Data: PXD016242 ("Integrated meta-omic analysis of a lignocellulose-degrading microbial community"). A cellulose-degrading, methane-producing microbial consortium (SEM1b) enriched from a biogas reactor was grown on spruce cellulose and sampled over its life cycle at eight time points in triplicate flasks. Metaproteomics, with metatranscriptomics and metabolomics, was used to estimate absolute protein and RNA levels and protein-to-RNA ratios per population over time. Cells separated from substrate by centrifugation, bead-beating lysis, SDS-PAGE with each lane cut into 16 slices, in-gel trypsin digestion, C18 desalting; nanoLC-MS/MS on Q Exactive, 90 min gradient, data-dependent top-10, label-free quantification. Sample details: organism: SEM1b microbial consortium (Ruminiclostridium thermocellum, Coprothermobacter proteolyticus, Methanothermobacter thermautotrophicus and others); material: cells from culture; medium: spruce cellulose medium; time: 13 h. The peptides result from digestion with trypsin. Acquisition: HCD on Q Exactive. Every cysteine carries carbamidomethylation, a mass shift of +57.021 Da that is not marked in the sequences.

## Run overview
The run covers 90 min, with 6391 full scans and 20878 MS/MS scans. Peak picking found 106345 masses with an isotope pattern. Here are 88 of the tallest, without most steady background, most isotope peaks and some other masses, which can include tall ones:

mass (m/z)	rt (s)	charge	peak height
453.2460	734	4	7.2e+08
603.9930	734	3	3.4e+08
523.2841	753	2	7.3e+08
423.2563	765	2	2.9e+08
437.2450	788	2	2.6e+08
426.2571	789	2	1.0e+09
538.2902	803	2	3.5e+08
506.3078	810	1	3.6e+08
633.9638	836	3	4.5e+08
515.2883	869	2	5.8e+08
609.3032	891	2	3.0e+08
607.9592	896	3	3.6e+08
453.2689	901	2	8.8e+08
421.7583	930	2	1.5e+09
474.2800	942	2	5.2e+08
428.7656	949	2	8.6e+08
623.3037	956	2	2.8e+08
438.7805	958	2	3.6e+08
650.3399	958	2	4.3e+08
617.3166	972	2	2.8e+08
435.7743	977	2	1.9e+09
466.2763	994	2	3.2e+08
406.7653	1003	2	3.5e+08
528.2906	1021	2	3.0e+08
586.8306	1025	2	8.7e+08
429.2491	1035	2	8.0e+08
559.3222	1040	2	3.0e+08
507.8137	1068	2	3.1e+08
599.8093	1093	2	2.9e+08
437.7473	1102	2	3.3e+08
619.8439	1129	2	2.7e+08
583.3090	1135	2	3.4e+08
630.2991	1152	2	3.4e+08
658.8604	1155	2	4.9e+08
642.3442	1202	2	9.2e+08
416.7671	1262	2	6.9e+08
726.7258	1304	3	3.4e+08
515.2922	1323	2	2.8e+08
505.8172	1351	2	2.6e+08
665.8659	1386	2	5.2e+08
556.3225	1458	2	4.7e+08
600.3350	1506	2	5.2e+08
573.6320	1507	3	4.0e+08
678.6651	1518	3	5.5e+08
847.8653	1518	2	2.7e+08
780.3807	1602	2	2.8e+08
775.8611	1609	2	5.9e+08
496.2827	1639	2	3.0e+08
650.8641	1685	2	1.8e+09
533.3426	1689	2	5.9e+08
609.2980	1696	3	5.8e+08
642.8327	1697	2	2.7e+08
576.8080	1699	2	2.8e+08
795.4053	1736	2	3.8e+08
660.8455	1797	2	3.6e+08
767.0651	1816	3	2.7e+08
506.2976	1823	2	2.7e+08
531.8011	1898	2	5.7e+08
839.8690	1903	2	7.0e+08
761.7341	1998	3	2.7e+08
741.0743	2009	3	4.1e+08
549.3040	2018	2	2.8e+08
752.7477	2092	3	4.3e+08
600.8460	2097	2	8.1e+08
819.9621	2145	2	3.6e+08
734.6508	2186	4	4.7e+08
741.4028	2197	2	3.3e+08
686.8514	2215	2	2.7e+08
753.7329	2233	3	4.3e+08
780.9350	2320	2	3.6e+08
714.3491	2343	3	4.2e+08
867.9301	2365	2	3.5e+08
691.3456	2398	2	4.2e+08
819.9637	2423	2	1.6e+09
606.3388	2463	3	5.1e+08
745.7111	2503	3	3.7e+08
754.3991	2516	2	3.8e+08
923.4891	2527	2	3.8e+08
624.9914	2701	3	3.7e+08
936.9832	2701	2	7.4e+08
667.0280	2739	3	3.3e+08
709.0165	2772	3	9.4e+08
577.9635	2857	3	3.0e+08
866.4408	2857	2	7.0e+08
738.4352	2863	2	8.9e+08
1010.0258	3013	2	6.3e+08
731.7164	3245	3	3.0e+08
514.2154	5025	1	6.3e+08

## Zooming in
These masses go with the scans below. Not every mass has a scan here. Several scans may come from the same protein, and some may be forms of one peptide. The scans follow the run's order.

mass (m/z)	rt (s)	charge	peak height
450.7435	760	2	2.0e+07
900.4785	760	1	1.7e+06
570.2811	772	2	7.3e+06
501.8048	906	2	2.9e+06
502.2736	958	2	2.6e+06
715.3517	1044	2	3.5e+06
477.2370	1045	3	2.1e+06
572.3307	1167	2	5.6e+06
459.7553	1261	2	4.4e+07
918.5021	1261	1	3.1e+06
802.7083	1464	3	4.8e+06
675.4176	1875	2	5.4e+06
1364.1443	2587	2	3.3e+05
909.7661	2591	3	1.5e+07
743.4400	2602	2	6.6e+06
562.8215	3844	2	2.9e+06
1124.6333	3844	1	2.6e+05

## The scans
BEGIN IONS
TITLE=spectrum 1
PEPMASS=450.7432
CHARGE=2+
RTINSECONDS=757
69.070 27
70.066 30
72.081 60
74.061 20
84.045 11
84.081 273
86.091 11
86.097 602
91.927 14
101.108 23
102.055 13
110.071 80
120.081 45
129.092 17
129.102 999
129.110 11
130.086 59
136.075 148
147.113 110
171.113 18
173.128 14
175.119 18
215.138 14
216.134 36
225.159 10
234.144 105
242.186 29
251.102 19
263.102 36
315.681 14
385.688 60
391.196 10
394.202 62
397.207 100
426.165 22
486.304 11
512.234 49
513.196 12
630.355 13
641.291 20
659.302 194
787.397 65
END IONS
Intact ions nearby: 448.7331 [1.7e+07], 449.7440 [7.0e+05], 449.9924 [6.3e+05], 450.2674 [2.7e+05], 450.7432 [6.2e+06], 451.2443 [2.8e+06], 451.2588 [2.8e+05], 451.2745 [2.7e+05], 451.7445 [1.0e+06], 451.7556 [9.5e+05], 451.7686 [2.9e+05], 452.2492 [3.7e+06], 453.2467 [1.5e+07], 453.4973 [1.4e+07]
Matched peaks:
| m/z | ion |
|---|---|
| 84.081 | Imm-K-NH3 |
| 86.097 | Imm-L/I |
| 101.108 | Imm-K |
| 120.081 | Imm-F |
| 129.102 | y1-H2O |
| 130.086 | y1-NH3 |
| 136.075 | Imm-Y |
| 147.113 | y1 |
| 216.134 | y2-H2O |
| 225.159 | b2-NH3 |
| 234.144 | y2 |
| 242.186 | b2 |
| 251.102 | internal YS |
| 263.102 | internal FD |
| 385.688 | y6-NH3 2+ |
| 391.196 | internal KFD |
| 394.202 | y6 2+ |
| 397.207 | y3 |
| 426.165 | internal FDY |
| 512.234 | y4 |
| 513.196 | internal FDYS |
| 641.291 | y5-H2O |
| 659.302 | y5 |
| 787.397 | y6 |
Leading candidate: IKFDYSK - 99%
Source protein: Glucose-6-phosphate isomerase (pgi, A3DBX9, Acetivibrio thermocellus)

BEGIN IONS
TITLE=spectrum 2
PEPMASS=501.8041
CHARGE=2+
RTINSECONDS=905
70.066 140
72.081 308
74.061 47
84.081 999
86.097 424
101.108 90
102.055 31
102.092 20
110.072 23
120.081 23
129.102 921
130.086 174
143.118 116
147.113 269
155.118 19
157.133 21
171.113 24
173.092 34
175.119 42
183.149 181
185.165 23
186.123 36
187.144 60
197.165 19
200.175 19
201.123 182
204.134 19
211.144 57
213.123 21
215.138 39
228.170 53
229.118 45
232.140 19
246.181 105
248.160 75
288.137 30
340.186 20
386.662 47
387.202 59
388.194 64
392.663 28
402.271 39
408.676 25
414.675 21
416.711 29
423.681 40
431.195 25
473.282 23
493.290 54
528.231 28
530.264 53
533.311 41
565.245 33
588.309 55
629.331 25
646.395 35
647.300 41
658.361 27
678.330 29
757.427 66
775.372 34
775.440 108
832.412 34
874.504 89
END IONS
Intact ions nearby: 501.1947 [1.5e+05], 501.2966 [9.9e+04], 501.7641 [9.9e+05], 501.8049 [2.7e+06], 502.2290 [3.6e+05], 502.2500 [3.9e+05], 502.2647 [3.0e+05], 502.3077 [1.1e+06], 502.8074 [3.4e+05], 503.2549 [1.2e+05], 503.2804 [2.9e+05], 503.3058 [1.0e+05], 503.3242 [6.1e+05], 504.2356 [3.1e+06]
Matched peaks:
| m/z | ion |
|---|---|
| 72.081 | Imm-V |
| 84.081 | Imm-K-NH3 |
| 86.097 | Imm-L/I |
| 101.108 | a1 |
| 102.055 | Imm-E |
| 129.102 | y1-H2O |
| 130.086 | y1-NH3 |
| 147.113 | y1 |
| 200.175 | a2 |
| 211.144 | b2-NH3 |
| 228.170 | b2 |
| 246.181 | y2 |
| 288.137 | internal MGV |
| 340.186 | b3-NH3 |
| 402.271 | y4 |
| 431.195 | internal EIMG |
| 493.290 | p-NH3 2+ |
| 533.311 | y5 |
| 646.395 | y6 |
| 658.361 | b6 |
| 757.427 | b7 |
| 775.440 | y7 |
| 874.504 | y8 |
Leading candidate: KVEIMGVVK - 99%
Source protein: Alanine racemase (Cthe_2697, A3DIW7, Acetivibrio thermocellus)

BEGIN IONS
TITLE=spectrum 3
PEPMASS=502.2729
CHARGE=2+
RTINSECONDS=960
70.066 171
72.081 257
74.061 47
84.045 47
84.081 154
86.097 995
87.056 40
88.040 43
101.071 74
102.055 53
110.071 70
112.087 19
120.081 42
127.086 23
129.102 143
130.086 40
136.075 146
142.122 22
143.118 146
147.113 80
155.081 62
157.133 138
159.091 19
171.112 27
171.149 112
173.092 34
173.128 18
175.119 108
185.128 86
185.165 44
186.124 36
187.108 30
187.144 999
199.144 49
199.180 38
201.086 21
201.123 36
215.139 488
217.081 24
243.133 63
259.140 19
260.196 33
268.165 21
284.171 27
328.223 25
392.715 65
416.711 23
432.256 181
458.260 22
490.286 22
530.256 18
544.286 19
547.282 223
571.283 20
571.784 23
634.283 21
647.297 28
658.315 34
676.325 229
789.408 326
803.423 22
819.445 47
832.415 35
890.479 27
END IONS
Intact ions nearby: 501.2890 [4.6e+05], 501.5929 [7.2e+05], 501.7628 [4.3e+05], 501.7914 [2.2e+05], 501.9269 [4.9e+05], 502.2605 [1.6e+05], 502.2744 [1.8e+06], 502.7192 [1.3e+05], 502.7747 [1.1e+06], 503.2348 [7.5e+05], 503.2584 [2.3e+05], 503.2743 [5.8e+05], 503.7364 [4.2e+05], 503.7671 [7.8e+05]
Matched peaks:
| m/z | ion |
|---|---|
| 72.081 | Imm-V |
| 74.061 | a1 |
| 84.045 | Imm-E-H2O |
| 86.097 | Imm-L/I |
| 102.055 | Imm-E |
| 112.087 | Imm-R-NH3 |
| 173.128 | internal VT-CO |
| 175.119 | y1 |
| 187.144 | a2 |
| 201.123 | internal VT |
| 215.139 | b2 |
| 243.133 | internal LE |
| 259.140 | y2-NH3 |
| 328.223 | b3 |
| 432.256 | y4 |
| 530.256 | y5-NH3 |
| 547.282 | y5 |
| 658.315 | y6-H2O |
| 676.325 | y6 |
| 789.408 | y7 |
Leading candidate: TLLEN[Deamidated]GVTR - 99%
Source protein: Alanine racemase (Cthe_2697, A3DIW7, Acetivibrio thermocellus)

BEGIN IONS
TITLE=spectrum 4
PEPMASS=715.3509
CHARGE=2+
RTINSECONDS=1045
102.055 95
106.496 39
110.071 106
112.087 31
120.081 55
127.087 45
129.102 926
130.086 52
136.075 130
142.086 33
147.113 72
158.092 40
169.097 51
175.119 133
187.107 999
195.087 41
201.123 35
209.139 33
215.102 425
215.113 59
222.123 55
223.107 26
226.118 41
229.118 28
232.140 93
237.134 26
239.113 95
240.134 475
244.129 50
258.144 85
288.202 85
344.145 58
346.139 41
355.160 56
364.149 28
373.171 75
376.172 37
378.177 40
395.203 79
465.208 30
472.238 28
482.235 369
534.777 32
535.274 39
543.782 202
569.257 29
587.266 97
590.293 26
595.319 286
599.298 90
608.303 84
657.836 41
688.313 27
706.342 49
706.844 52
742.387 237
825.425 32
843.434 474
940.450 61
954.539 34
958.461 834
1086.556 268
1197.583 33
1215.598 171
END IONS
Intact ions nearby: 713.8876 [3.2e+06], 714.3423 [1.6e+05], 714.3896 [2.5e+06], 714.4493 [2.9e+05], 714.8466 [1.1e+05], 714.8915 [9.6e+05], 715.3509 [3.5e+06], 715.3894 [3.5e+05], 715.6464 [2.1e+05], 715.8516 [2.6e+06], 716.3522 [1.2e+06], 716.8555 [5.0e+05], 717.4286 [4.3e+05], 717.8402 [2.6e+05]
Matched peaks:
| m/z | ion |
|---|---|
| 102.055 | Imm-E |
| 112.087 | Imm-R-NH3 |
| 120.081 | Imm-F |
| 136.075 | Imm-Y |
| 158.092 | y1-NH3 |
| 175.119 | y1 |
| 187.107 | a2 |
| 201.123 | internal IS |
| 215.102 | b2 |
| 215.113 | y2-NH3 |
| 229.118 | internal VE |
| 232.140 | y2 |
| 240.134 | internal EK-H2O |
| 244.129 | internal KD |
| 258.144 | internal EK |
| 344.145 | b3 |
| 346.139 | internal DTF-H2O |
| 355.160 | internal EKD-H2O |
| 364.149 | internal DTF |
| 373.171 | internal EKD |
| 378.177 | y3-NH3 |
| 395.203 | y3 |
| 465.208 | y4-NH3 |
| 472.238 | b4 |
| 482.235 | y4 |
| 534.777 | y9-H2O 2+ |
| 535.274 | y9-NH3 2+ |
| 543.782 | y9 2+ |
| 569.257 | b5-H2O |
| 587.266 | b5 |
| 595.319 | y5 |
| 599.298 | y10-H2O 2+ |
| 608.303 | y10 2+ |
| 657.836 | y11 2+ |
| 688.313 | b6 |
| 706.342 | p-H2O 2+ |
| 706.844 | p-NH3 2+ |
| 742.387 | y6 |
| 825.425 | y7-H2O |
| 843.434 | y7 |
| 940.450 | y8-H2O |
| 958.461 | y8 |
| 1086.556 | y9 |
| 1197.583 | y10-H2O |
| 1215.598 | y10 |
Leading candidate: DVEKDTFISYGR - 99%
Source protein: Alanine racemase (Cthe_2697, A3DIW7, Acetivibrio thermocellus)

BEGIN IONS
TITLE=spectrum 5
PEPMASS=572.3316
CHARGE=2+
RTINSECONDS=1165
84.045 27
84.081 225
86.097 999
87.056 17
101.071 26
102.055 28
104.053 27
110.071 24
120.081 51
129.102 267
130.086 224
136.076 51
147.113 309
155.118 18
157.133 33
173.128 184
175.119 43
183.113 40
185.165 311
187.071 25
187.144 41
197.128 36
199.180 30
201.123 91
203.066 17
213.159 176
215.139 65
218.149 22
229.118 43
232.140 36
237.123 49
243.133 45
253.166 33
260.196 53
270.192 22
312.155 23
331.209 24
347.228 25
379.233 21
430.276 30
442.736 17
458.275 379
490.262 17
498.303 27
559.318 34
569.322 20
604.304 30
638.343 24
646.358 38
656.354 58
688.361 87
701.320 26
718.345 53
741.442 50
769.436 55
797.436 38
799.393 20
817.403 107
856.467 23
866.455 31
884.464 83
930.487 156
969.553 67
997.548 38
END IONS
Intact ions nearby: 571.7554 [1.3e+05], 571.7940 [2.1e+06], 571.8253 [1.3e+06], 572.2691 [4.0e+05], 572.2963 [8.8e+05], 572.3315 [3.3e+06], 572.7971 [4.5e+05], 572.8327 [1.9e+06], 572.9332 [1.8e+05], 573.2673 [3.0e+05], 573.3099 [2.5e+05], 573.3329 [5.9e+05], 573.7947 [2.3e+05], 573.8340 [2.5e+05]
Matched peaks:
| m/z | ion |
|---|---|
| 84.081 | Imm-K-NH3 |
| 86.097 | Imm-L/I |
| 104.053 | Imm-M |
| 129.102 | y1-H2O |
| 130.086 | y1-NH3 |
| 147.113 | y1 |
| 201.123 | a2 |
| 229.118 | b2 |
| 260.196 | y2 |
| 270.192 | internal LR |
| 347.228 | y3 |
| 442.736 | b8 2+ |
| 458.275 | y8 2+ |
| 498.303 | b4 |
| 646.358 | y6 |
| 769.436 | a7 |
| 797.436 | b7 |
| 856.467 | a8 |
| 866.455 | b8-H2O |
| 884.464 | b8 |
| 969.553 | a9 |
| 997.548 | b9 |
Leading candidate: IDLRPAMSLK - 99%
Source protein: Alanine racemase (Cthe_2697, A3DIW7, Acetivibrio thermocellus)

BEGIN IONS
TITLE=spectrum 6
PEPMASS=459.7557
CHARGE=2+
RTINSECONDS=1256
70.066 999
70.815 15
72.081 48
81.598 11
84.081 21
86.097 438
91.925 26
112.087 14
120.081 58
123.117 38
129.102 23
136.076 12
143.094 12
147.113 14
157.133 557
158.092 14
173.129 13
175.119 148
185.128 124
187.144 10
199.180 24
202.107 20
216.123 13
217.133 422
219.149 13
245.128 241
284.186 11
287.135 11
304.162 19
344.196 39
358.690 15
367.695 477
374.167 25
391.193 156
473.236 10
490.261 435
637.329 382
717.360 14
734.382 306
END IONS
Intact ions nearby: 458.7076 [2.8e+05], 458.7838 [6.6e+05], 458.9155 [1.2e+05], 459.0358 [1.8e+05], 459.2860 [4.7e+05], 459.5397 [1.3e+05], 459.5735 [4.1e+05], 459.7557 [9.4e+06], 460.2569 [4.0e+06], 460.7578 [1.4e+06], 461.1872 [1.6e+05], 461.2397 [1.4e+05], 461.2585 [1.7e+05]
Matched peaks:
| m/z | ion |
|---|---|
| 70.066 | Imm-P |
| 72.081 | Imm-V |
| 86.097 | Imm-L/I |
| 112.087 | Imm-R-NH3 |
| 120.081 | Imm-F |
| 157.133 | a2 |
| 158.092 | y1-NH3 |
| 175.119 | y1 |
| 185.128 | b2 |
| 217.133 | internal PF-CO |
| 245.128 | internal PF |
| 287.135 | y2-NH3 |
| 304.162 | y2 |
| 344.196 | internal PFV |
| 358.690 | y6-H2O 2+ |
| 367.695 | y6 2+ |
| 374.167 | y3-NH3 |
| 391.193 | y3 |
| 473.236 | y4-NH3 |
| 490.261 | y4 |
| 637.329 | y5 |
| 717.360 | y6-NH3 |
| 734.382 | y6 |
Leading candidate: ALPFVSER - 99%
Source protein: Glucose-6-phosphate isomerase (pgi, A3DBX9, Acetivibrio thermocellus)

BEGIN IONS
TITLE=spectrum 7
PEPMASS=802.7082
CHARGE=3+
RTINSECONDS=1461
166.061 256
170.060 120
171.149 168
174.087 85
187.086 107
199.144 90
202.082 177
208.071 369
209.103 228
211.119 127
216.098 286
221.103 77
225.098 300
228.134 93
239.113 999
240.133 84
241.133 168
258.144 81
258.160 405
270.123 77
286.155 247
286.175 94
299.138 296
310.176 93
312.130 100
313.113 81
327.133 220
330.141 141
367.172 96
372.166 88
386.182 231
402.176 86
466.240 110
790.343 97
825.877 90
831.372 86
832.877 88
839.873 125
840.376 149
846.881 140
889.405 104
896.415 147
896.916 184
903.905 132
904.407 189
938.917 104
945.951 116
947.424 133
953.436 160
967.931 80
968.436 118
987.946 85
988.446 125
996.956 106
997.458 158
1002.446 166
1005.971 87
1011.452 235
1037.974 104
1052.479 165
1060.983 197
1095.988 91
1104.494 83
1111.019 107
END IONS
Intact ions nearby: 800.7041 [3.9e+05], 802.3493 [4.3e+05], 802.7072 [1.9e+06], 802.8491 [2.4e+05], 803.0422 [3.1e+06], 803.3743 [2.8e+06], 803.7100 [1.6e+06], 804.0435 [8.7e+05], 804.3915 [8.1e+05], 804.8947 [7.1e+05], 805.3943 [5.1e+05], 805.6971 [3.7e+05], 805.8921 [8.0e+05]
Matched peaks: no ion series assigned
Leading candidate: no reliable match

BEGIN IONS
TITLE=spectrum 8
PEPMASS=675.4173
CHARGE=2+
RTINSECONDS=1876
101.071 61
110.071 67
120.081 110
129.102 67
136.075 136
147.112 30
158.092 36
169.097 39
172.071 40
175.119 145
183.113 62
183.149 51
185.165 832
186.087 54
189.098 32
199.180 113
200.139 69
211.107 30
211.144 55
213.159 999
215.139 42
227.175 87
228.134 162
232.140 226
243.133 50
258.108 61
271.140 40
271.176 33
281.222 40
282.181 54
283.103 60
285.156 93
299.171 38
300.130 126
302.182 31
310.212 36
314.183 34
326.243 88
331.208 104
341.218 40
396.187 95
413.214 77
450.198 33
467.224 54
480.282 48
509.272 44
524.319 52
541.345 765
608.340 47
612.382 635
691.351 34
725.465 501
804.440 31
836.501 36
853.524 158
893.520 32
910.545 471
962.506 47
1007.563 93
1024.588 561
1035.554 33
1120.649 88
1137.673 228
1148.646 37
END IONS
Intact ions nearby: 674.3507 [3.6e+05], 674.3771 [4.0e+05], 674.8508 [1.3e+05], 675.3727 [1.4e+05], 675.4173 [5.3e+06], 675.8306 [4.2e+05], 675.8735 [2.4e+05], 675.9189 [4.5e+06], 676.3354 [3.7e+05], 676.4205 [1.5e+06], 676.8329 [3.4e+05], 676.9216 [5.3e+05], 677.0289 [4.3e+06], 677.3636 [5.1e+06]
Matched peaks:
| m/z | ion |
|---|---|
| 101.071 | Imm-Q |
| 158.092 | y1-NH3 |
| 169.097 | internal AP |
| 172.071 | internal NG |
| 175.119 | y1 |
| 183.149 | internal PI-CO |
| 185.165 | a2 |
| 186.087 | internal GQ |
| 199.180 | internal LL-CO |
| 200.139 | internal LN-CO |
| 211.144 | internal PI |
| 213.159 | b2 |
| 227.175 | internal LL |
| 228.134 | internal LN |
| 232.140 | y2 |
| 282.181 | internal LAP |
| 285.156 | internal LNG |
| 299.171 | internal GQL |
| 300.130 | internal NGQ |
| 310.212 | internal PIV |
| 314.183 | y3-NH3 |
| 326.243 | b3 |
| 331.208 | y3 |
| 341.218 | internal LLN |
| 413.214 | internal LNGQ |
| 480.282 | b5-NH3 |
| 524.319 | y5-NH3 |
| 541.345 | y5 |
| 608.340 | b6-NH3 |
| 612.382 | y6 |
| 725.465 | y7 |
| 836.501 | y8-NH3 |
| 853.524 | y8 |
| 893.520 | y9-NH3 |
| 910.545 | y9 |
| 1007.563 | y10-NH3 |
| 1024.588 | y10 |
| 1120.649 | y11-NH3 |
| 1137.673 | y11 |
Leading candidate: VLLNGQLAPIVGR - 99%
Source protein: Alanine racemase (Cthe_2697, A3DIW7, Acetivibrio thermocellus)

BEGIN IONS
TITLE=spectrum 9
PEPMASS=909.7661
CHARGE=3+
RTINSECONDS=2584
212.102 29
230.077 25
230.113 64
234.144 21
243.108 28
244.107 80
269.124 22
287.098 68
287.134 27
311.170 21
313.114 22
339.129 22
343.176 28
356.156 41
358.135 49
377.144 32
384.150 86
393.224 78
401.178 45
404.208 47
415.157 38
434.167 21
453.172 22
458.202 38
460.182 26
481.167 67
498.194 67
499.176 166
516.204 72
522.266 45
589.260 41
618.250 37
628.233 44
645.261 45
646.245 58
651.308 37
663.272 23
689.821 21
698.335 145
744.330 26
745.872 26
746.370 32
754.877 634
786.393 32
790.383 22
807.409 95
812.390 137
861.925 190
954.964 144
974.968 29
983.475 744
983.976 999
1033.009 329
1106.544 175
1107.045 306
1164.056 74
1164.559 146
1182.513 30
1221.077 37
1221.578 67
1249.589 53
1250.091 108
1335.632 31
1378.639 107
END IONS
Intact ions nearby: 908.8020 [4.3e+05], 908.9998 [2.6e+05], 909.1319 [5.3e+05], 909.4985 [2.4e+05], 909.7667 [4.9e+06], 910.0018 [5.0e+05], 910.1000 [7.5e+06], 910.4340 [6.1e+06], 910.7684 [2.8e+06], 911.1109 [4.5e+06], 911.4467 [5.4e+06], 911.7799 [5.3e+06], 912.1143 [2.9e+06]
Matched peaks:
| m/z | ion |
|---|---|
| 212.102 | b3-H2O |
| 230.077 | internal ND |
| 230.113 | b3 |
| 243.108 | internal AGN |
| 244.107 | internal GW |
| 269.124 | b4-H2O |
| 287.098 | internal GND |
| 287.134 | b4 |
| 311.170 | internal PVN |
| 343.176 | internal VGW |
| 358.135 | internal AGND |
| 377.144 | internal NDF |
| 384.150 | b5-NH3 |
| 393.224 | y3 |
| 401.178 | b5 |
| 404.208 | y6 2+ |
| 434.167 | internal GNDF |
| 458.202 | internal GWVD |
| 498.194 | b6-H2O |
| 499.176 | b6-NH3 |
| 516.204 | b6 |
| 522.266 | y4 |
| 589.260 | internal PVNYD |
| 645.261 | b7-H2O |
| 646.245 | b7-NH3 |
| 651.308 | y5 |
| 663.272 | b7 |
| 689.821 | y11-NH3 2+ |
| 698.335 | y11 2+ |
| 744.330 | b8-H2O |
| 745.872 | y12-H2O 2+ |
| 746.370 | y12-NH3 2+ |
| 754.877 | y12 2+ |
| 790.383 | y6-NH3 |
| 807.409 | y6 |
| 812.390 | y13 2+ |
| 861.925 | y14 2+ |
| 954.964 | y15 2+ |
| 974.968 | y16-NH3 2+ |
| 983.475 | y16 2+ |
| 983.976 | y16 2+ isotope |
| 1033.009 | y17 2+ |
| 1106.544 | y18 2+ |
| 1107.045 | y18 2+ isotope |
| 1164.056 | y19 2+ |
| 1164.559 | y19 2+ isotope |
| 1182.513 | y9-NH3 |
| 1221.077 | y20 2+ |
| 1221.578 | y20 2+ isotope |
| 1249.589 | y21 2+ |
| 1250.091 | y21 2+ isotope |
| 1378.639 | y11-NH3 |
Leading candidate: TGAGNDFVGWVDLPVNYDREEFAR - 99%
Source protein: Glucose-6-phosphate isomerase (pgi, A3DBX9, Acetivibrio thermocellus)

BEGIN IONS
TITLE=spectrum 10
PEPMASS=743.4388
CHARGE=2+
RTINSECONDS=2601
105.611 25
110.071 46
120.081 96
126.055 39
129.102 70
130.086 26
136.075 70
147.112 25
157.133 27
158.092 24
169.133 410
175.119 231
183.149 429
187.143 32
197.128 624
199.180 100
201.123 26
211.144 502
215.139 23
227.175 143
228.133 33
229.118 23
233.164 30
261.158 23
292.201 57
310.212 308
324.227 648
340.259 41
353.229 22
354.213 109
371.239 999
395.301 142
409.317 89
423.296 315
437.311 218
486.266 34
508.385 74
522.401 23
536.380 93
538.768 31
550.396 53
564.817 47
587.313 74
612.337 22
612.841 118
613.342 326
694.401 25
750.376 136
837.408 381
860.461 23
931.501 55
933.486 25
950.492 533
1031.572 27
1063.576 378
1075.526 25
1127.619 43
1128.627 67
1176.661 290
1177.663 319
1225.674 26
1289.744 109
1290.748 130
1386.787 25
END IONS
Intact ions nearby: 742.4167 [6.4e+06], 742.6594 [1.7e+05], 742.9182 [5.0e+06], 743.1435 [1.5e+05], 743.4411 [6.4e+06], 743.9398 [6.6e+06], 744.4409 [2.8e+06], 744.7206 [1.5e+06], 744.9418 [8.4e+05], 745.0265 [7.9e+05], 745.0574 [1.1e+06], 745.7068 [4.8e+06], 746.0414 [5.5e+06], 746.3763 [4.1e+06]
Matched peaks:
| m/z | ion |
|---|---|
| 136.075 | Imm-Y |
| 158.092 | y1-NH3 |
| 169.133 | a2 |
| 175.119 | y1 |
| 183.149 | internal PI-CO |
| 197.128 | b2 |
| 199.180 | internal IL-CO |
| 201.123 | internal LS |
| 211.144 | internal PI |
| 227.175 | internal IL |
| 292.201 | b3-H2O |
| 310.212 | b3 |
| 324.227 | internal PIL |
| 340.259 | internal ILI |
| 353.229 | y3-H2O |
| 354.213 | y3-NH3 |
| 371.239 | y3 |
| 395.301 | a4 |
| 423.296 | b4 |
| 437.311 | internal PILI |
| 486.266 | y4 |
| 508.385 | a5 |
| 536.380 | b5 |
| 550.396 | internal PILIL |
| 587.313 | y5 |
| 750.376 | y6 |
| 837.408 | y7 |
| 950.492 | y8 |
| 1063.576 | y9 |
| 1176.661 | y10 |
| 1177.663 | y10 isotope |
| 1289.744 | y11 |
| 1290.748 | y11 isotope |
| 1386.787 | y12 |
Leading candidate: VPILILSYTDPVR - 99%
Source protein: Alanine racemase (Cthe_2697, A3DIW7, Acetivibrio thermocellus)

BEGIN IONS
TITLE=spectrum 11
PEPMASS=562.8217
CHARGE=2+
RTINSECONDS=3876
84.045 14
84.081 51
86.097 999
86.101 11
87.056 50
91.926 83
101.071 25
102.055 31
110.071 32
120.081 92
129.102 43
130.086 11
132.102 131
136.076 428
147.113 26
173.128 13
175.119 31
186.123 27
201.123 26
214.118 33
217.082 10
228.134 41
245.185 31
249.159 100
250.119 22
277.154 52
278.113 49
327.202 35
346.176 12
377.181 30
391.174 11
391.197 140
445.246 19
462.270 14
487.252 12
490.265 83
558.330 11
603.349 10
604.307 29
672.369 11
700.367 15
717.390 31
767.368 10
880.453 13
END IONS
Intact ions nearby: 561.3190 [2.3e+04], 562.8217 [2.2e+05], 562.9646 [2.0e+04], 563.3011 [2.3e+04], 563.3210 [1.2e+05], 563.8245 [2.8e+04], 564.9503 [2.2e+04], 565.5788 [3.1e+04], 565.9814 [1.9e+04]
Matched peaks:
| m/z | ion |
|---|---|
| 86.097 | Imm-L/I |
| 87.056 | Imm-N |
| 132.102 | y1 |
| 136.076 | Imm-Y |
| 186.123 | internal NV-CO |
| 214.118 | internal NV |
| 228.134 | internal LN |
| 245.185 | y2 |
| 249.159 | a2 |
| 250.119 | internal YN-CO |
| 277.154 | b2 |
| 278.113 | internal YN |
| 327.202 | internal NVL |
| 377.181 | internal YNV |
| 391.197 | b3 |
| 462.270 | a4 |
| 490.265 | b4 |
| 603.349 | b5 |
| 700.367 | b6-NH3 |
| 717.390 | b6 |
| 880.453 | b7 |
Leading candidate: IYNVLNYLI - 95%
Source protein: Alanine racemase (Cthe_2697, A3DIW7, Acetivibrio thermocellus)

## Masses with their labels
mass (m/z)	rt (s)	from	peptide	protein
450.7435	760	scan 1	IKFDYSK	pgi
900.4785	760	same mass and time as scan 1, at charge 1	IKFDYSK	pgi
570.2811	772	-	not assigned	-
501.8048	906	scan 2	KVEIMGVVK	Alanine racemase (A3DIW7)
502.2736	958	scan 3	TLLEN[Deamidated]GVTR	Alanine racemase (A3DIW7)
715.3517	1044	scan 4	DVEKDTFISYGR	Alanine racemase (A3DIW7)
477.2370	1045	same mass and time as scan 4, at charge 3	DVEKDTFISYGR	Alanine racemase (A3DIW7)
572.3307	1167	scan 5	IDLRPAMSLK	Alanine racemase (A3DIW7)
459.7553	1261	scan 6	ALPFVSER	pgi
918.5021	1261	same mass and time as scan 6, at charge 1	ALPFVSER	pgi
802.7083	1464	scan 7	not assigned	-
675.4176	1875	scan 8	VLLNGQLAPIVGR	Alanine racemase (A3DIW7)
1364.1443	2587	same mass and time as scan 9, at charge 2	TGAGNDFVGWVDLPVNYDREEFAR	pgi
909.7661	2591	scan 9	TGAGNDFVGWVDLPVNYDREEFAR	pgi
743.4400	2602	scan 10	VPILILSYTDPVR	Alanine racemase (A3DIW7)
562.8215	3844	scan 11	IYNVLNYLI	Alanine racemase (A3DIW7)
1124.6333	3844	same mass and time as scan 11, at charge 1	IYNVLNYLI	Alanine racemase (A3DIW7)

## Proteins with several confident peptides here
- Scans 1, 6 and 9: 3 peptides of Glucose-6-phosphate isomerase (pgi, A3DBX9, Acetivibrio thermocellus). These scans cover residues 4-18 and 38-61 of its 448 residues.
- Scans 2, 3, 4, 5, 8, 10 and 11: 7 peptides of Alanine racemase (Cthe_2697, A3DIW7, Acetivibrio thermocellus). These scans cover residues 33-41, 55-63, 82-94, 244-253, 261-272, 303-315 and 383-391 of its 391 residues.